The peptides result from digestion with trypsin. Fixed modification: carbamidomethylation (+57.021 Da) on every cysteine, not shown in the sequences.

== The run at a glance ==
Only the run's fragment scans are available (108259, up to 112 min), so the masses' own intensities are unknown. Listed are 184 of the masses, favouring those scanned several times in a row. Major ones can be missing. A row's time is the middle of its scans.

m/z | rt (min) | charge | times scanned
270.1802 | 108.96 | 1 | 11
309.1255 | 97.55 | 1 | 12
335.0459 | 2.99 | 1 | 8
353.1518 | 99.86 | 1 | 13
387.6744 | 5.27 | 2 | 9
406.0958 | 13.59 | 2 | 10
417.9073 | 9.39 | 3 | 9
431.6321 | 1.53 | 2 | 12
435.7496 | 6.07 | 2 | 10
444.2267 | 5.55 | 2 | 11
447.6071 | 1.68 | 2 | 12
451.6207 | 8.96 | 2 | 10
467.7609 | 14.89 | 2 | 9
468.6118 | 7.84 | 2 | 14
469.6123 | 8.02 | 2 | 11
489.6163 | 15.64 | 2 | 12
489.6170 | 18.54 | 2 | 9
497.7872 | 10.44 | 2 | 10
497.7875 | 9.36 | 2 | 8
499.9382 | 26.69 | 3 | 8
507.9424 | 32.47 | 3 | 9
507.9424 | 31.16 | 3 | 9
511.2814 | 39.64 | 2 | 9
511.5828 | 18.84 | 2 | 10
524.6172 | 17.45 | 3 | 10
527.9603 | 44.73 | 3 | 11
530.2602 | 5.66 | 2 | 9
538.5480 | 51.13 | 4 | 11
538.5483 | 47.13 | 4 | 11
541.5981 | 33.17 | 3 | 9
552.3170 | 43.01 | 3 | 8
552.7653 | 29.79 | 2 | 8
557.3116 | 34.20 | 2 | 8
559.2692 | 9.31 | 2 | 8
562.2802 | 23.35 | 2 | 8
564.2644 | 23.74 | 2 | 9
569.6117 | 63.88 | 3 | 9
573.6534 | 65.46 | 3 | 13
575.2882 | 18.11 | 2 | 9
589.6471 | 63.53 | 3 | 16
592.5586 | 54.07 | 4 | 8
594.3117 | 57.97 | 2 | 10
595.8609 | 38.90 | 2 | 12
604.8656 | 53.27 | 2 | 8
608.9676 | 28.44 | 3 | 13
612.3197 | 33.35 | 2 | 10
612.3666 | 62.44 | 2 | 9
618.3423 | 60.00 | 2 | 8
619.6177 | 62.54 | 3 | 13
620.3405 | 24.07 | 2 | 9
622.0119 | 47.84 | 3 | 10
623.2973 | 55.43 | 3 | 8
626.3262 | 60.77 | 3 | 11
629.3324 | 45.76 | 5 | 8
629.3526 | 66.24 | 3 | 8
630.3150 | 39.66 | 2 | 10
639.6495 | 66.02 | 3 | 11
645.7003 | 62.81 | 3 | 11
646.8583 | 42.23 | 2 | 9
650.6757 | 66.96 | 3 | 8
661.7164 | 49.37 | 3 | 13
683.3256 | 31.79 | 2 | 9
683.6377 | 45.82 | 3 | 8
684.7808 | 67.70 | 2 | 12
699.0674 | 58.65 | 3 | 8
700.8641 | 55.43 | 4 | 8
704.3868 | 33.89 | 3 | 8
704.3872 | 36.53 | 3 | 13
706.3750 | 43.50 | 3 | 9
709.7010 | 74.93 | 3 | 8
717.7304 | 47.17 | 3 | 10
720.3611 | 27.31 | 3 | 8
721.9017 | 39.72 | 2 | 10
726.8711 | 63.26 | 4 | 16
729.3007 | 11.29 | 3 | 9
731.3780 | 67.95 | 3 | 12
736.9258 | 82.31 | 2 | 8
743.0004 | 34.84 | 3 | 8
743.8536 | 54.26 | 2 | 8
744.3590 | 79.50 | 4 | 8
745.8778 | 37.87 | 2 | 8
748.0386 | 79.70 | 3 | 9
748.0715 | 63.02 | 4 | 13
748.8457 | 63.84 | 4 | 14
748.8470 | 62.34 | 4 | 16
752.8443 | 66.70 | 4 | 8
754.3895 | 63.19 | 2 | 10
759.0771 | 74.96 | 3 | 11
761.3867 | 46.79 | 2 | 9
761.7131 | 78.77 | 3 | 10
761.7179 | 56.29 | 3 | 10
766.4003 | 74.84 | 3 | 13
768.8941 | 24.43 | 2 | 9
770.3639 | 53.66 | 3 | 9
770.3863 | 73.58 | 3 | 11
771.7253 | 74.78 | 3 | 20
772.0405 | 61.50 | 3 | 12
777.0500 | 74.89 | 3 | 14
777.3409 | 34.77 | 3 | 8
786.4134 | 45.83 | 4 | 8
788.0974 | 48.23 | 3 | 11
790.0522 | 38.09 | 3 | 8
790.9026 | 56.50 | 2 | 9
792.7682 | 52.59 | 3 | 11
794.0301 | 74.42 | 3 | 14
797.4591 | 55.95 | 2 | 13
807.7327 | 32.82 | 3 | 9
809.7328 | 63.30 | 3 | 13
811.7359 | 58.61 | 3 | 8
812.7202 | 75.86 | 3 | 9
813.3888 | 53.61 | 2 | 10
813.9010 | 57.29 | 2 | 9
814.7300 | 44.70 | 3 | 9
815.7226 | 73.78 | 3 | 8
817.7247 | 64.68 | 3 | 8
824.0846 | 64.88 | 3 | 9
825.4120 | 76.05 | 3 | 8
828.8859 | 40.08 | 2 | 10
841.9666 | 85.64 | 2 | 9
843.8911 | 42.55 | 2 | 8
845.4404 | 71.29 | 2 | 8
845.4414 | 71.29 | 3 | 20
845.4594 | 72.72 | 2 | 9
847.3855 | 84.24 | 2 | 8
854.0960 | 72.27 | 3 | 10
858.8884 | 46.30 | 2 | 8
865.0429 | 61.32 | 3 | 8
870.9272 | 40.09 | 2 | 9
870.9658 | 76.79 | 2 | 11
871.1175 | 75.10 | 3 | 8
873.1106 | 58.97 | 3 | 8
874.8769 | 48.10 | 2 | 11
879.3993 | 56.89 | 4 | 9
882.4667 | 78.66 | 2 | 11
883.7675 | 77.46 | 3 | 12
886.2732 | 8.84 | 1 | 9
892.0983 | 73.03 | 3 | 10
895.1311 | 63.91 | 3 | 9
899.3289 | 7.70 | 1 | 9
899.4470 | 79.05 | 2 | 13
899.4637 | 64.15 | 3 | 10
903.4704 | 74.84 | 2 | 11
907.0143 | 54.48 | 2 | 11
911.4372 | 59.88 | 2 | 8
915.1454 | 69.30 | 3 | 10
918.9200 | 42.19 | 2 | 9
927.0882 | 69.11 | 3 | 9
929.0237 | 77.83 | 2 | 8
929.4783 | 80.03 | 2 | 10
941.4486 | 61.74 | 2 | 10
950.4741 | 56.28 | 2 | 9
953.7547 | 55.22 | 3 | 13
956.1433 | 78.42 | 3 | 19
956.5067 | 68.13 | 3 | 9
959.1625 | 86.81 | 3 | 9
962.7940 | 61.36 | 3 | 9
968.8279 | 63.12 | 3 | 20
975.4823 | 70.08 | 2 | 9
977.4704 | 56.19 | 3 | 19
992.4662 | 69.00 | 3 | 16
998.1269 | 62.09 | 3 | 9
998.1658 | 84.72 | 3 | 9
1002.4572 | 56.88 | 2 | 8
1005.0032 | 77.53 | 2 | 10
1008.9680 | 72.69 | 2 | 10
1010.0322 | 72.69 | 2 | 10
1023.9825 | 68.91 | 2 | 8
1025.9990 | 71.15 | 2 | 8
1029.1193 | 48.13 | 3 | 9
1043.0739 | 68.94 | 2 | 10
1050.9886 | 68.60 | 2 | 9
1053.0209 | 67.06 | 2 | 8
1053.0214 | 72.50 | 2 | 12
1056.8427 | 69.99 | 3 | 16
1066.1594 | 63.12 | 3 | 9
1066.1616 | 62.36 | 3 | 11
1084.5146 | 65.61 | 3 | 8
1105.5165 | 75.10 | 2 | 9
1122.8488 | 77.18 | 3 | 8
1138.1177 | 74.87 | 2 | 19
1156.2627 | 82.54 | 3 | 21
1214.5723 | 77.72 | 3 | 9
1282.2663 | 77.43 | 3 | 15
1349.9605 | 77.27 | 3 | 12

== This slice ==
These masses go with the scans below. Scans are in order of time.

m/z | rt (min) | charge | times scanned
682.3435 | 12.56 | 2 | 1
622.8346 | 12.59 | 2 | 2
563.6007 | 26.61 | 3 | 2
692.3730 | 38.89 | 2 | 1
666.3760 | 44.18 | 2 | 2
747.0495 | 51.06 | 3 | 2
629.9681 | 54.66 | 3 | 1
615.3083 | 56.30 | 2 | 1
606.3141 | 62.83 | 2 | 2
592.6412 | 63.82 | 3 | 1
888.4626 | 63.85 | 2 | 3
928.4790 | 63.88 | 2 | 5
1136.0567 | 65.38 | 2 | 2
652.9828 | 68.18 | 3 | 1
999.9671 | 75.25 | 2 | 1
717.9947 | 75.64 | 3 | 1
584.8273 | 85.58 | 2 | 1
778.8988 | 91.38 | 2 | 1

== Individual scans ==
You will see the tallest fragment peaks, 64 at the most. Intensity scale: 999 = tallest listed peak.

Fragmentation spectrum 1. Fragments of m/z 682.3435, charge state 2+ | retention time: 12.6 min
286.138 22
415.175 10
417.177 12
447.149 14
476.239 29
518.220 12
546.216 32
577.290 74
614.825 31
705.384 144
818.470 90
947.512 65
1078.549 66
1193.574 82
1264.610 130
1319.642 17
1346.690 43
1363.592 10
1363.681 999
Peptide call: VADMATNTRGATR
Chance of being right: 80%
Ion assignments: 947.512 -> y9 | 1078.549 -> y10 +M | 1193.574 -> y11 +D | 1264.610 -> y12 +A | 286.138 -> b3 +VAD | 417.177 -> b4 +M | 1363.681 -> parent

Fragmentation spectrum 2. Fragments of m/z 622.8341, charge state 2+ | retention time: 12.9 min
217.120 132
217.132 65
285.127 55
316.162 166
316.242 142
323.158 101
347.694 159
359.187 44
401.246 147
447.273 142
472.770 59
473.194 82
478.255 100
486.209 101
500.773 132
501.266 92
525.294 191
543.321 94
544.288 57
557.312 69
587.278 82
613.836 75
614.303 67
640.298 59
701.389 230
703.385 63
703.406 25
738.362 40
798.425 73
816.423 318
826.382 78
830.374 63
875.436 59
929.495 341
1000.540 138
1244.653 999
Peptide call: MIALDGTPNKGK
Chance of being right: 99%
Ion assignments: 543.321 -> y5 | 701.389 -> y7 +GT | 816.423 -> y8 +D | 929.495 -> y9 +L | 1000.540 -> y10 +A | 500.773 -> y10++ | 557.312 -> y11++ +I | 316.162 -> b3 +MIA | 217.132 -> a2 | 613.836 -> parent-H2O++ | 1244.653 -> parent

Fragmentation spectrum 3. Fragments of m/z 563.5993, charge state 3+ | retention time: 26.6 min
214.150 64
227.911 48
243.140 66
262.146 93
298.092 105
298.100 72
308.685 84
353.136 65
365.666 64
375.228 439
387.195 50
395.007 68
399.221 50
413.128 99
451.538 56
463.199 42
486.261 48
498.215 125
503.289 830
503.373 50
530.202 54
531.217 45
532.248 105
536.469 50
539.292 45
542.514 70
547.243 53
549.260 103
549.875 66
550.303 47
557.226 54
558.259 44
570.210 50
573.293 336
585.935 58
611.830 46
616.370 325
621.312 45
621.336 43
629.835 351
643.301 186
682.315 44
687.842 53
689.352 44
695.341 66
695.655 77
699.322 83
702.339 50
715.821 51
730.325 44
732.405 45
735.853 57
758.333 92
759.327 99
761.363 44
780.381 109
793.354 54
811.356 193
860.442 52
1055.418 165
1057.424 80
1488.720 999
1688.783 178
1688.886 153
Peptide call: EADDIREEDIQISR
Chance of being right: 99%
Ion assignments: 262.146 -> y2 +SR | 375.228 -> y3 +I | 503.289 -> y4 +Q | 616.370 -> y5 +I | 308.685 -> y5++ | 860.442 -> y7 +ED | 573.293 -> y9++ +RE | 629.835 -> y10++ +I | 1488.720 -> y12 +DD | 780.381 -> y13++ +A | 486.261 -> y4-NH3 | 243.140 -> y4-H2O++ | 621.312 -> y10-NH3++ | 735.853 -> y12-H2O++ | 298.100 -> b3-H2O | 413.128 -> b4-H2O | 682.315 -> b6-H2O | 811.356 -> b7-H2O | 1055.418 -> b9-H2O | 1688.783 -> parent

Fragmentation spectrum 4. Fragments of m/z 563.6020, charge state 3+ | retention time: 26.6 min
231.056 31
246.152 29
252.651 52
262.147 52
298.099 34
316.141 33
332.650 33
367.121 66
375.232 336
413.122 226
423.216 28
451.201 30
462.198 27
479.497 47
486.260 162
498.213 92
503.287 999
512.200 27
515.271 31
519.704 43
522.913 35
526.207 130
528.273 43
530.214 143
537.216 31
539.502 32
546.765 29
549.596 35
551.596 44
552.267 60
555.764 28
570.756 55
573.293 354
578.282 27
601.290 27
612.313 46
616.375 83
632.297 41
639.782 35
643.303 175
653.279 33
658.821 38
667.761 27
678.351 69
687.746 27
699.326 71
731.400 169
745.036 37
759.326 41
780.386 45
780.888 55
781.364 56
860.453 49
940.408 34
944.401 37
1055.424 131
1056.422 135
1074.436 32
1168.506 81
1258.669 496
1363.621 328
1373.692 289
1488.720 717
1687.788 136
Same precursor as scan 3 and at about the same time. Recurring here: scan 3's y2, y3, y4, y5, y7, y9++, y12 and y13++.
Peptide call: EADDIREEDIQISR
Chance of being right: 99%
Ion assignments: 262.147 -> y2 +SR | 375.232 -> y3 +I | 503.287 -> y4 +Q | 616.375 -> y5 +I | 731.400 -> y6 +D | 860.453 -> y7 +E | 573.293 -> y9++ +RE | 1258.669 -> y10 +I | 1373.692 -> y11 +D | 1488.720 -> y12 +D | 780.386 -> y13++ +A | 537.216 -> b9++ | 486.260 -> y4-NH3 | 678.351 -> y11-H2O++ | 298.099 -> b3-H2O | 413.122 -> b4-H2O | 526.207 -> b5-H2O | 940.408 -> b8-H2O | 1055.424 -> b9-H2O | 1056.422 -> b9-NH3 | 1168.506 -> b10-H2O | 528.273 -> int. IREE | 530.214 -> int. REED | 780.888 -> y13++ M+1

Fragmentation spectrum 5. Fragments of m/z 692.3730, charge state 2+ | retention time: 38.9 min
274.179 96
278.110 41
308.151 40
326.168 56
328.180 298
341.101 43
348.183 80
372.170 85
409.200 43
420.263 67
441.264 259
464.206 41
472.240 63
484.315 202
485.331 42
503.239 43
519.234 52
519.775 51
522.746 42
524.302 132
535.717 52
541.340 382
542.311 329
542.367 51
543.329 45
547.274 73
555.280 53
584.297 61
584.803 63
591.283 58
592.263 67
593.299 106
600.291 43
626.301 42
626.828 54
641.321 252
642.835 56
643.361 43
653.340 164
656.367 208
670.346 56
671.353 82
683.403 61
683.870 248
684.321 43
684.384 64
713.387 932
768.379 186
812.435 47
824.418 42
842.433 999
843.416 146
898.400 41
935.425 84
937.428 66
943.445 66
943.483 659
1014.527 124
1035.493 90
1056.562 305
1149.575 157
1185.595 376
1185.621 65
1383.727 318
Peptide call: VVELTEGDGPIVR
Chance of being right: 99%
Ion assignments: 274.179 -> y2 +VR | 484.315 -> y4 +PI | 541.340 -> y5 +G | 656.367 -> y6 +D | 713.387 -> y7 +G | 842.433 -> y8 +E | 943.483 -> y9 +T | 472.240 -> y9++ | 1056.562 -> y10 +L | 1185.621 -> y11 +E | 593.299 -> y11++ | 642.835 -> y12++ +V | 328.180 -> b3 +VVE | 441.264 -> b4 +L | 542.311 -> b5 +T | 671.353 -> b6 +E | 843.416 -> b8 +GD | 824.418 -> y8-H2O | 519.775 -> y10-H2O++ | 584.297 -> y11-H2O++ | 584.803 -> y11-NH3++ | 524.302 -> b5-H2O | 653.340 -> b6-H2O | 643.361 -> a6 | 683.870 -> parent-NH3++ | 1383.727 -> parent

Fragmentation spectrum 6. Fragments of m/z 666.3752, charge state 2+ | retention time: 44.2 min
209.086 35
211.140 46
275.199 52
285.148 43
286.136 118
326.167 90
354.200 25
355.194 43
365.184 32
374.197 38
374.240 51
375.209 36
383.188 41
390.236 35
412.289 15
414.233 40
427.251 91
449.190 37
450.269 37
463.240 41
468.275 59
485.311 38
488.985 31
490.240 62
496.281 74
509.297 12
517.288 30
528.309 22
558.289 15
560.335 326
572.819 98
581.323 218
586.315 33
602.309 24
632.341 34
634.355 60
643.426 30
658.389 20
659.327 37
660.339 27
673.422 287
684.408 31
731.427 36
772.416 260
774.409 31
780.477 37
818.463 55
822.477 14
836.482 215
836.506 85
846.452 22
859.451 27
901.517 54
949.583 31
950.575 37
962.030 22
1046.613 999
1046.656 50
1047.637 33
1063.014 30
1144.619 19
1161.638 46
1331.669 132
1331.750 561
Peptide call: GLDPIYLGIDKK
Chance of being right: 99%
Ion assignments: 390.236 -> y3 +DKK | 560.335 -> y5 +GI | 673.422 -> y6 +L | 836.482 -> y7 +Y | 1046.613 -> y9 +PI | 1161.638 -> y10 +D | 581.323 -> y10++ | 286.136 -> b3 +GLD | 383.188 -> b4 +P | 659.327 -> b6 +IY | 772.416 -> b7 +L | 818.463 -> y7-H2O | 1144.619 -> y10-NH3 | 355.194 -> a4 | 1331.750 -> parent | 211.140 -> int. PI | 326.167 -> int. LDP | 414.233 -> int. GIDK

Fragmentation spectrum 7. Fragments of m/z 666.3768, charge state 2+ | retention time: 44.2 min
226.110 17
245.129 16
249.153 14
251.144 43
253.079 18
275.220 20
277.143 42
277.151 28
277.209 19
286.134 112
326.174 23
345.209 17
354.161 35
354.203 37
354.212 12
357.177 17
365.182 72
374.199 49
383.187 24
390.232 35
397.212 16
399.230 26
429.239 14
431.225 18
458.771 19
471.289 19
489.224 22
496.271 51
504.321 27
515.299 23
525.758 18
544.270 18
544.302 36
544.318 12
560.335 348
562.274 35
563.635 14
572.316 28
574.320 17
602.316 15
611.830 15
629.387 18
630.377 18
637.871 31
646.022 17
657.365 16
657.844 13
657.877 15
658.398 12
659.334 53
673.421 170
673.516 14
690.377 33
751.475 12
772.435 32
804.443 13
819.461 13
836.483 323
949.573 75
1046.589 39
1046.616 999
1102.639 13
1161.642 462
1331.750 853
Same precursor as scan 6 and at about the same time. Recurring here: that scan's b4, b6, y3, y5, y6, y7, y9 and y10.
Peptide call: GLDPIYLGIDKK
Chance of being right: 99%
Ion assignments: 390.232 -> y3 +DKK | 560.335 -> y5 +GI | 673.421 -> y6 +L | 836.483 -> y7 +Y | 949.573 -> y8 +I | 1046.616 -> y9 +P | 1161.642 -> y10 +D | 637.871 -> y11++ +L | 286.134 -> b3 +GLD | 383.187 -> b4 +P | 496.271 -> b5 +I | 659.334 -> b6 +Y | 819.461 -> y7-NH3 | 515.299 -> y9-NH3++ | 572.316 -> y10-H2O++ | 365.182 -> b4-H2O | 657.365 -> parent-H2O++ | 1331.750 -> parent | 277.151 -> int. IY

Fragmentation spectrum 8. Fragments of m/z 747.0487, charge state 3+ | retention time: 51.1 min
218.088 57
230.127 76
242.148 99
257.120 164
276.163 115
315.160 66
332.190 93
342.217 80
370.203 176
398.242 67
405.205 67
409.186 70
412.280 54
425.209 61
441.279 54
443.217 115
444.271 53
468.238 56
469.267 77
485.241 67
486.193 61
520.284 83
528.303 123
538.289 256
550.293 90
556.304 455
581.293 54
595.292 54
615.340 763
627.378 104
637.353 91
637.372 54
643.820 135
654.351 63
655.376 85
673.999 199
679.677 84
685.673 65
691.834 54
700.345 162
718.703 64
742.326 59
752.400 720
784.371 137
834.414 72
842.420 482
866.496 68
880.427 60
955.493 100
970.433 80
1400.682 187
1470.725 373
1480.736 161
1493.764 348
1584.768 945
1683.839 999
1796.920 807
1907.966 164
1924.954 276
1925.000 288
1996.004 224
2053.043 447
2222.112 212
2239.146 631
Peptide call: SVGAQLVNANGEAYIHPLETR
Chance of being right: 99%
Ion assignments: 276.163 -> y2 +TR | 405.205 -> y3 +E | 615.340 -> y5 +PL | 752.400 -> y6 +H | 550.293 -> y9++ +AYI | 700.345 -> y12++ +NGE | 1470.725 -> y13 +A | 1584.768 -> y14 +N | 1683.839 -> y15 +V | 842.420 -> y15++ | 1796.920 -> y16 +L | 1925.000 -> y17 +Q | 1996.004 -> y18 +A | 2053.043 -> y19 +G | 315.160 -> b4 | 443.217 -> b5 +Q | 556.304 -> b6 +L | 655.376 -> b7 +V | 691.834 -> y12-NH3++ | 784.371 -> y14-NH3++ | 1907.966 -> y17-NH3 | 425.209 -> b5-H2O | 538.289 -> b6-H2O | 637.372 -> b7-H2O | 627.378 -> a7 | 242.148 -> int. QL

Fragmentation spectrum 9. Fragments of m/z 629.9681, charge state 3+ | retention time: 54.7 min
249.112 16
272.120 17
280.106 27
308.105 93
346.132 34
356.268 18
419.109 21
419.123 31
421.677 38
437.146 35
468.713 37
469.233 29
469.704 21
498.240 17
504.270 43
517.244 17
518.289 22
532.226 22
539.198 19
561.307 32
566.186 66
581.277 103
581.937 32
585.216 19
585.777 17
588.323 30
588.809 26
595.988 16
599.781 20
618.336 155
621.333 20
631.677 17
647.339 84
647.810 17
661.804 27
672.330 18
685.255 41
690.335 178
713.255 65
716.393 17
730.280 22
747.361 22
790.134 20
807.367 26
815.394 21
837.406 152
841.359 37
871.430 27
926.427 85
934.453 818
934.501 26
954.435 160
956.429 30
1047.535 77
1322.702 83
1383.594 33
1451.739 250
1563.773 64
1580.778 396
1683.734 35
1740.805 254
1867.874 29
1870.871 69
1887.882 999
Peptide call: FCEEFKIPFGETQAGK
Chance of being right: 99%
Ion assignments: 504.270 -> y5 | 690.335 -> y7 +GE | 837.406 -> y8 +F | 934.453 -> y9 +P | 1047.535 -> y10 +I | 588.323 -> y11++ +K | 1322.702 -> y12 +F | 1451.739 -> y13 +E | 1580.778 -> y14 +E | 1740.805 -> y15 +C | 308.105 -> b2 +FC | 437.146 -> b3 +E | 566.186 -> b4 +E | 713.255 -> b5 +F | 841.359 -> b6 +K | 954.435 -> b7 +I | 599.781 -> b9++ +PF | 807.367 -> b13++ | 672.330 -> y7-H2O | 1563.773 -> y14-NH3 | 468.713 -> b7-H2O++ | 517.244 -> b8-H2O++ | 280.106 -> a2 | 685.255 -> a5 | 1887.882 -> parent | 419.123 -> int. CEE

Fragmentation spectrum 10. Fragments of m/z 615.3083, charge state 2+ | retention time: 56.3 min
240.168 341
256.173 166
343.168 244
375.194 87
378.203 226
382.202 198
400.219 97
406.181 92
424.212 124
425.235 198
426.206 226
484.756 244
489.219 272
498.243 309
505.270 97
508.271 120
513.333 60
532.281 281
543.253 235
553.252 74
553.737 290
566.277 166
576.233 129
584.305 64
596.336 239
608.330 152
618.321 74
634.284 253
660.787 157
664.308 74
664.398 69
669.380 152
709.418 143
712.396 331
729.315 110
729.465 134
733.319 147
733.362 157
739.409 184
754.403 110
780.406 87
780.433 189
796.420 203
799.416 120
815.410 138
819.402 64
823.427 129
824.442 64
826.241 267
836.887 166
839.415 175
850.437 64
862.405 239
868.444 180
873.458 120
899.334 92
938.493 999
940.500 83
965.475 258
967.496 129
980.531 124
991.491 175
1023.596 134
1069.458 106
Peptide call: APVTQVLDGGLC
Chance of being right: 60%
Ion assignments: 406.181 -> y4 | 634.284 -> y6 +LD | 733.362 -> y7 +V | 596.336 -> b6 | 709.418 -> b7 +L | 824.442 -> b8 +D | 938.493 -> b10 +GG | 240.168 -> a3

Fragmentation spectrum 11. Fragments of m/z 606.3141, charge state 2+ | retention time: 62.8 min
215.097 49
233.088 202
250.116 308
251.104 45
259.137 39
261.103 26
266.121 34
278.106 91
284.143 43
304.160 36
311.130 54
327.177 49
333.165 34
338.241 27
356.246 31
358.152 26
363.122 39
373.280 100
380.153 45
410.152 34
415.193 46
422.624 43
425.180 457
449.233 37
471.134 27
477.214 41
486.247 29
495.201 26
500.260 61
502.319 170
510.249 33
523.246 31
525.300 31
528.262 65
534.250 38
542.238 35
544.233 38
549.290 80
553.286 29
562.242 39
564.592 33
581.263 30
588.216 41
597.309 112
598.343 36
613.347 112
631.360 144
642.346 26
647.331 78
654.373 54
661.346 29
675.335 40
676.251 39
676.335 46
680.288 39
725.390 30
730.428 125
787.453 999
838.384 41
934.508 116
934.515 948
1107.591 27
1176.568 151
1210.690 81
Peptide call: NYFGVEELLK
Chance of being right: 99%
Ion assignments: 373.280 -> y3 +LLK | 502.319 -> y4 +E | 631.360 -> y5 +E | 730.428 -> y6 +V | 787.453 -> y7 +G | 934.515 -> y8 +F | 549.290 -> y9++ +Y | 278.106 -> b2 +NY | 425.180 -> b3 +F | 581.263 -> b5 +GV | 356.246 -> y3-NH3 | 613.347 -> y5-H2O | 250.116 -> a2 | 597.309 -> parent-H2O++

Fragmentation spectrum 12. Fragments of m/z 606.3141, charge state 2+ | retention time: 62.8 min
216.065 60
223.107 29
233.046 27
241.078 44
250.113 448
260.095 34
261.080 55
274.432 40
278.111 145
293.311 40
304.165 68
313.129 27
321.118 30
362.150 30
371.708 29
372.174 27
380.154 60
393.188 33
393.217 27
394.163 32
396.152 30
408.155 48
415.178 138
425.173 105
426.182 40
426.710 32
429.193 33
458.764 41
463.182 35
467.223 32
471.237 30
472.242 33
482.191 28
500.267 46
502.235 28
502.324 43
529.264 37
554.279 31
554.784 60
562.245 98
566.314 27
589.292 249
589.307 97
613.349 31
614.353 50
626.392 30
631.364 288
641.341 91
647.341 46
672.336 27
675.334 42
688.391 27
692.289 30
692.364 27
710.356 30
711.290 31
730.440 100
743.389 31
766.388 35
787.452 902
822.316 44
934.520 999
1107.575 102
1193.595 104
Same precursor as scan 11 and at about the same time. The peaks in common include that scan's b2, y4, y5, y6, y7 and y8.
Peptide call: NYFGVEELLK
Chance of being right: 99%
Ion assignments: 502.324 -> y4 | 631.364 -> y5 +E | 730.440 -> y6 +V | 787.452 -> y7 +G | 934.520 -> y8 +F | 278.111 -> b2 +NY | 613.349 -> y5-H2O | 458.764 -> y8-H2O++ | 408.155 -> b3-NH3 | 822.316 -> b7-NH3 | 304.165 -> int. FGV | 372.174 -> int. EEL | 415.178 -> int. GVEE

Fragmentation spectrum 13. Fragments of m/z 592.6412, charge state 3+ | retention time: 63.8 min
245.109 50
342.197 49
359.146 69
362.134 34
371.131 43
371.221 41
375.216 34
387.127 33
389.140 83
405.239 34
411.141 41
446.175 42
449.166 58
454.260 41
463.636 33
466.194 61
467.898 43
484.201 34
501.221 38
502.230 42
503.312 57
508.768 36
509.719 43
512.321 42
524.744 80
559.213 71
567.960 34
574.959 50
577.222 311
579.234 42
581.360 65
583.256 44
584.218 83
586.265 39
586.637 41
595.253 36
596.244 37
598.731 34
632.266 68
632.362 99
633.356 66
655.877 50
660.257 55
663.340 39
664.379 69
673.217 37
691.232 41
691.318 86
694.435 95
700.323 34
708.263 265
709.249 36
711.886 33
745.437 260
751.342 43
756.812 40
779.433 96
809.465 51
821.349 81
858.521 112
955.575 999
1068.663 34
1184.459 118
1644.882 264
Peptide call: MSTEQMLPIIEKLDK
Chance of being right: 99%
Ion assignments: 375.216 -> y3 +LDK | 503.312 -> y4 +K | 632.362 -> y5 +E | 745.437 -> y6 +I | 858.521 -> y7 +I | 955.575 -> y8 +P | 1068.663 -> y9 +L | 664.379 -> y11++ +QM | 779.433 -> y13++ +TE | 1644.882 -> y14 +S | 449.166 -> b4 | 577.222 -> b5 +Q | 708.263 -> b6 +M | 821.349 -> b7 +L | 245.109 -> y2-NH3 | 655.877 -> y11-NH3++ | 559.213 -> b5-H2O | 691.232 -> b6-NH3 | 586.637 -> parent-H2O+++ | 502.230 -> int. EQML | 581.360 -> int. PIIEK

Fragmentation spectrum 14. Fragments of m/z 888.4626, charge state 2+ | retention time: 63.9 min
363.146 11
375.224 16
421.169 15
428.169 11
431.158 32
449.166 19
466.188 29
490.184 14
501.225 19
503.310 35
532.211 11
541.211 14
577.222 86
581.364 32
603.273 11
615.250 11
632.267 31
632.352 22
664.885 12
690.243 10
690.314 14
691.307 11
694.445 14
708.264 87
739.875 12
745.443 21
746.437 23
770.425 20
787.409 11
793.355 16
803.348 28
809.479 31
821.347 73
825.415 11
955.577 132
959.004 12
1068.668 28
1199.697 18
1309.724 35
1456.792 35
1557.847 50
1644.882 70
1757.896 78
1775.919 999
The same neutral mass as scan 13, at another charge and at about the same time. The peaks in common include that scan's b7, y3, y4, y5, y6, y8, y9 and y14.
Peptide call: MSTEQMLPIIEKLDK
Chance of being right: 99%
Ion assignments: 375.224 -> y3 +LDK | 503.310 -> y4 +K | 632.352 -> y5 +E | 745.443 -> y6 +I | 955.577 -> y8 +PI | 1068.668 -> y9 +L | 1199.697 -> y10 +M | 1456.792 -> y12 +EQ | 1557.847 -> y13 +T | 1644.882 -> y14 +S | 449.166 -> b4 | 577.222 -> b5 +Q | 708.264 -> b6 +M | 821.347 -> b7 +L | 1309.724 -> y11-H2O | 770.425 -> y13-H2O++ | 431.158 -> b4-H2O | 690.243 -> b6-H2O | 803.348 -> b7-H2O | 421.169 -> a4 | 793.355 -> a7 | 1775.919 -> parent | 581.364 -> int. PIIEK | 694.445 -> int. PIIEKL

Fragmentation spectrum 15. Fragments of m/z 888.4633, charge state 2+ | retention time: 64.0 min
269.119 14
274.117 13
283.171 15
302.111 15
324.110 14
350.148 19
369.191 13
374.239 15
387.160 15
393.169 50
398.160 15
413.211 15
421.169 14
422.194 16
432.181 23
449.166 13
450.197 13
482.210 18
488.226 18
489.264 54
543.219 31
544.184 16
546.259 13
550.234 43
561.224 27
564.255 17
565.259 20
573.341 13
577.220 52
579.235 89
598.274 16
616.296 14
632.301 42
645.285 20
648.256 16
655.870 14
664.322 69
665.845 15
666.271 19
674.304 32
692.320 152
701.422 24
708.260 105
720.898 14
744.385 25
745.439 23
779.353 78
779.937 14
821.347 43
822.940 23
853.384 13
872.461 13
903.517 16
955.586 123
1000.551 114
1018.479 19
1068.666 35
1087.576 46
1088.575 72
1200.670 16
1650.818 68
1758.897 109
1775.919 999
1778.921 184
Same precursor as scan 14 and at about the same time. Shared peaks include scan 14's b4, b5, b6, b7, y6, y8 and y9.
Peptide call: MSTEQMLPIIEKLDK
Chance of being right: 90%
Ion assignments: 745.439 -> y6 | 955.586 -> y8 +PI | 1068.666 -> y9 +L | 822.940 -> y14++ | 449.166 -> b4 | 577.220 -> b5 +Q | 708.260 -> b6 +M | 821.347 -> b7 +L | 655.870 -> y11-NH3++ | 302.111 -> b3-H2O | 421.169 -> a4 | 1775.919 -> parent

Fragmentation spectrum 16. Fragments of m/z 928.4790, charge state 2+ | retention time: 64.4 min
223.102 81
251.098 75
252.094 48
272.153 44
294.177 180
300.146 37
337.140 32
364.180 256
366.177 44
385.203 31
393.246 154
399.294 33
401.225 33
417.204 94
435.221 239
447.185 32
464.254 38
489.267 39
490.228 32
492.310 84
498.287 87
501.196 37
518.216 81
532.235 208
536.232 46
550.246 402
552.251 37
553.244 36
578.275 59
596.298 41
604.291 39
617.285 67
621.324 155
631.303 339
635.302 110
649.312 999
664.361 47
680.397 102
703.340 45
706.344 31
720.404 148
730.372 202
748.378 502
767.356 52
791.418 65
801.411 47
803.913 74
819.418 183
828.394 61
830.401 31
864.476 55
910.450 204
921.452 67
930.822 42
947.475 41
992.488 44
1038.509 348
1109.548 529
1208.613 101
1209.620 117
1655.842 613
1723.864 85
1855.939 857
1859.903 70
Peptide call: no confident match

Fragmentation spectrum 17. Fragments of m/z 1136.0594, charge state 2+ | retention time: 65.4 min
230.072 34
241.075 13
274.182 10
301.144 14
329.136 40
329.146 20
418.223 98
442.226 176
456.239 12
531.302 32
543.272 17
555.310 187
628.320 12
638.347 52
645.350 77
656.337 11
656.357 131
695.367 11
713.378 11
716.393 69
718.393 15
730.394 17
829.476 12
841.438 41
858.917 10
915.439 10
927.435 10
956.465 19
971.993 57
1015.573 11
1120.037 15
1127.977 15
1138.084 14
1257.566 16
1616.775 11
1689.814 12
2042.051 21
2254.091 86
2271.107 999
Peptide call: NDVLITGQDGDEANLANIVDGK
Chance of being right: 99%
Ion assignments: 418.223 -> y4 | 645.350 -> y6 +NI | 716.393 -> y7 +A | 829.476 -> y8 +L | 858.917 -> y17++ | 915.439 -> y18++ +I | 971.993 -> y19++ +L | 2042.051 -> y20 +V | 329.146 -> b3 +NDV | 442.226 -> b4 +L | 555.310 -> b5 +I | 656.357 -> b6 +T | 713.378 -> b7 +G | 841.438 -> b8 +Q | 956.465 -> b9 +D | 1257.566 -> b12 +GDE | 628.320 -> y6-NH3 | 638.347 -> b6-H2O | 695.367 -> b7-H2O | 2271.107 -> parent

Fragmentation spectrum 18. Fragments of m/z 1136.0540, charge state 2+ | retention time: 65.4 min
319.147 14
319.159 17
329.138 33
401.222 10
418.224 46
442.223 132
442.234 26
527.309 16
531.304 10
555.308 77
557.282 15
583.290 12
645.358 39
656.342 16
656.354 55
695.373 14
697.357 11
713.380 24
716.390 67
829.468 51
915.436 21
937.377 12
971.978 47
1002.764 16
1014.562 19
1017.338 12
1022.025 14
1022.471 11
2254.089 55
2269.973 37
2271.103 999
Same precursor as scan 17 and at about the same time. Shared peaks include that scan's b6, b7, y4, y6, y7, y8, y18++ and y19++.
Peptide call: NDVLITGQDGDEANLANIVDGK
Chance of being right: 99%
Ion assignments: 319.159 -> y3 +DGK | 418.224 -> y4 +V | 531.304 -> y5 +I | 645.358 -> y6 +N | 716.390 -> y7 +A | 829.468 -> y8 +L | 1014.562 -> y10 +AN | 915.436 -> y18++ | 971.978 -> y19++ +L | 329.138 -> b3 +NDV | 442.234 -> b4 +L | 555.308 -> b5 +I | 656.354 -> b6 +T | 713.380 -> b7 +G | 695.373 -> b7-H2O | 527.309 -> a5 | 442.223 -> int. NIVD

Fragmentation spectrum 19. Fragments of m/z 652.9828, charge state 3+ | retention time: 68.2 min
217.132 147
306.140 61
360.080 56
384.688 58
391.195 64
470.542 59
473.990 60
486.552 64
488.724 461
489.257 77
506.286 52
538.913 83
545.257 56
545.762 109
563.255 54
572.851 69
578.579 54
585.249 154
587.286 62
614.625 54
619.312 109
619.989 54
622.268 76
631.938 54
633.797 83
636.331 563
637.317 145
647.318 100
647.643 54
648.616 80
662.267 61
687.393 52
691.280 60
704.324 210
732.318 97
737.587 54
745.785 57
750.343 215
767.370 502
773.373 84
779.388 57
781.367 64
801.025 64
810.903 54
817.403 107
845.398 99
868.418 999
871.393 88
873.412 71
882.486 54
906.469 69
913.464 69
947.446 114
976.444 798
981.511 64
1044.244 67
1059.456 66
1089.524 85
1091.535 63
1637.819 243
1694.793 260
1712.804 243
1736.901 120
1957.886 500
Peptide call: MIFKDDPEITMFDLNK
Chance of being right: 90%
Ion assignments: 489.257 -> y4 | 636.331 -> y5 +F | 767.370 -> y6 +M | 868.418 -> y7 +T | 981.511 -> y8 +I | 1712.804 -> y14 | 913.464 -> y15++ +I | 750.343 -> b6 | 976.444 -> b8 +PE | 488.724 -> b8++ | 1089.524 -> b9 +I | 545.257 -> b9++ | 619.312 -> y5-NH3 | 1694.793 -> y14-H2O | 217.132 -> a2 | 391.195 -> int. FKD

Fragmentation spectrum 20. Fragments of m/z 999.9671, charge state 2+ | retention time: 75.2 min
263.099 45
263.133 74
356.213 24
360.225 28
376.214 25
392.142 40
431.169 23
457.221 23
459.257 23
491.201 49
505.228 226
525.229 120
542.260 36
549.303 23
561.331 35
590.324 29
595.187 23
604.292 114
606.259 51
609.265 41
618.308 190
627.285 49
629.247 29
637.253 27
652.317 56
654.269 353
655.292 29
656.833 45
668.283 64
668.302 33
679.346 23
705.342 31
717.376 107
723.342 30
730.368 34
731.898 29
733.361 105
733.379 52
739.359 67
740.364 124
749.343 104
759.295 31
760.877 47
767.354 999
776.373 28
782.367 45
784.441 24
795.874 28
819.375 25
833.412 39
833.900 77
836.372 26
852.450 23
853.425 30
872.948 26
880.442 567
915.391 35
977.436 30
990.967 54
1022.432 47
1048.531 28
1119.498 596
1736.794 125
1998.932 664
Peptide call: YVFDEIIPADMVDENTK
Chance of being right: 99%
Ion assignments: 606.259 -> y5 | 705.342 -> y6 +V | 836.372 -> y7 +M | 1022.432 -> y9 +AD | 1119.498 -> y10 +P | 1736.794 -> y15 | 263.133 -> b2 +YV | 525.229 -> b4 +FD | 654.269 -> b5 +E | 767.354 -> b6 +I | 880.442 -> b7 +I | 1048.531 -> b9 +PA | 749.343 -> b6-H2O | 739.359 -> a6 | 990.967 -> parent-H2O++ | 1998.932 -> parent | 263.099 -> int. FD | 356.213 -> int. EII | 392.142 -> int. FDE | 505.228 -> int. FDEI

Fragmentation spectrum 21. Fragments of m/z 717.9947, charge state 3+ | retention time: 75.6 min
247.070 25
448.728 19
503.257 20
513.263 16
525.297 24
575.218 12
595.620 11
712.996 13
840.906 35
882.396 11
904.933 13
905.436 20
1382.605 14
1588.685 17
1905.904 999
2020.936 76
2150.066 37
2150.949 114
Peptide call: MDPGASVLHYAQECFEGLK
Chance of being right: 90%
Ion assignments: 882.396 -> y7 | 840.906 -> y14++ | 904.933 -> y16++ +GA | 1905.904 -> y17 +P | 2020.936 -> y18 +D | 1382.605 -> b13-NH3 | 905.436 -> y16++ M+1

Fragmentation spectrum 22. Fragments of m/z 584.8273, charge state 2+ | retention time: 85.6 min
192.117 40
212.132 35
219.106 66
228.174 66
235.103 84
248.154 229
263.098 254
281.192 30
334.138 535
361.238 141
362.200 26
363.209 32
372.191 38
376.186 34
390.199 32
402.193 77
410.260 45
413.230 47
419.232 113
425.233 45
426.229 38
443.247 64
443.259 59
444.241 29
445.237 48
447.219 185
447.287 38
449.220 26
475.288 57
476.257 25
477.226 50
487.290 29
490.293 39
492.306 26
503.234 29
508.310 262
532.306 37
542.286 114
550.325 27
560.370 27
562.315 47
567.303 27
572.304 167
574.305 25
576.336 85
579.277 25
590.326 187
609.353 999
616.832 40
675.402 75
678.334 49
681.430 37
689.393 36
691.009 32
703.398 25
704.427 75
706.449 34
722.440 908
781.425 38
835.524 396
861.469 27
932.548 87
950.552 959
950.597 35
Peptide call: AFDLITFLTK
Chance of being right: 99%
Ion assignments: 248.154 -> y2 +TK | 361.238 -> y3 +L | 508.310 -> y4 +F | 609.353 -> y5 +T | 722.440 -> y6 +I | 835.524 -> y7 +L | 950.552 -> y8 +D | 334.138 -> b3 +AFD | 447.219 -> b4 +L | 490.293 -> y4-H2O | 704.427 -> y6-H2O | 932.548 -> y8-H2O | 542.286 -> b5-H2O | 263.098 -> int. FD | 376.186 -> int. FDL | 443.247 -> int. DLIT | 475.288 -> int. LITF

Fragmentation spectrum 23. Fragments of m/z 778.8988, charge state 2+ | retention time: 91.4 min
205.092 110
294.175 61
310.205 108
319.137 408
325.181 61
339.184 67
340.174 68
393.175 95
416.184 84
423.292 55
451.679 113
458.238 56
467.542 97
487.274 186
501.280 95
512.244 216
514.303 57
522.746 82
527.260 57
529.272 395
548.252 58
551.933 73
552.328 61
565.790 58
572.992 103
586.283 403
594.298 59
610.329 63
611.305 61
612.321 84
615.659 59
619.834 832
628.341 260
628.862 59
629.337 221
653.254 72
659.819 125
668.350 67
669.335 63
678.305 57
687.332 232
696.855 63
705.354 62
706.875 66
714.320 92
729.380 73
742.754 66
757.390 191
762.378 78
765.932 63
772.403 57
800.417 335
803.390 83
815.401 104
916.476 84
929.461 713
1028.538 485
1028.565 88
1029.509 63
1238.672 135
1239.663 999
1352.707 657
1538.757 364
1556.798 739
Peptide call: FGNPLVELTEYFK
Chance of being right: 99%
Ion assignments: 586.283 -> y4 | 687.332 -> y5 +T | 800.417 -> y6 +L | 929.461 -> y7 +E | 1028.538 -> y8 +V | 1238.672 -> y10 +PL | 619.834 -> y10++ | 1352.707 -> y11 +N | 319.137 -> b3 +FGN | 529.272 -> b5 +PL | 628.341 -> b6 +V | 757.390 -> b7 +E | 669.335 -> y5-H2O | 668.350 -> y11-NH3++ | 696.855 -> y12-NH3++ | 512.244 -> b5-NH3 | 610.329 -> b6-H2O | 501.280 -> a5 | 1556.798 -> parent

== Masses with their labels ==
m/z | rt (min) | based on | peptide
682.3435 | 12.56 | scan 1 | VADMATNTRGATR (uncertain)
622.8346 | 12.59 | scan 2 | MIALDGTPNKGK
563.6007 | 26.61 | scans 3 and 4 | EADDIREEDIQISR
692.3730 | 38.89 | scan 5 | VVELTEGDGPIVR
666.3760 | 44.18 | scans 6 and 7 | GLDPIYLGIDKK
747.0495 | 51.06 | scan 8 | SVGAQLVNANGEAYIHPLETR
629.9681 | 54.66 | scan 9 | FCEEFKIPFGETQAGK
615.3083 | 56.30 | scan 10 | APVTQVLDGGLC (uncertain)
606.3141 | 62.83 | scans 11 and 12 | NYFGVEELLK
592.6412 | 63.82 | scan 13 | MSTEQMLPIIEKLDK
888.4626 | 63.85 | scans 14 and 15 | MSTEQMLPIIEKLDK
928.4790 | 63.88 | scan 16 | unknown
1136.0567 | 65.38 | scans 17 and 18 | NDVLITGQDGDEANLANIVDGK
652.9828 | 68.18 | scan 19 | MIFKDDPEITMFDLNK
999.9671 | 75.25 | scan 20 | YVFDEIIPADMVDENTK
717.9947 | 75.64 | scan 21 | MDPGASVLHYAQECFEGLK
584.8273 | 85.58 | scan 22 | AFDLITFLTK
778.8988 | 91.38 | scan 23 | FGNPLVELTEYFK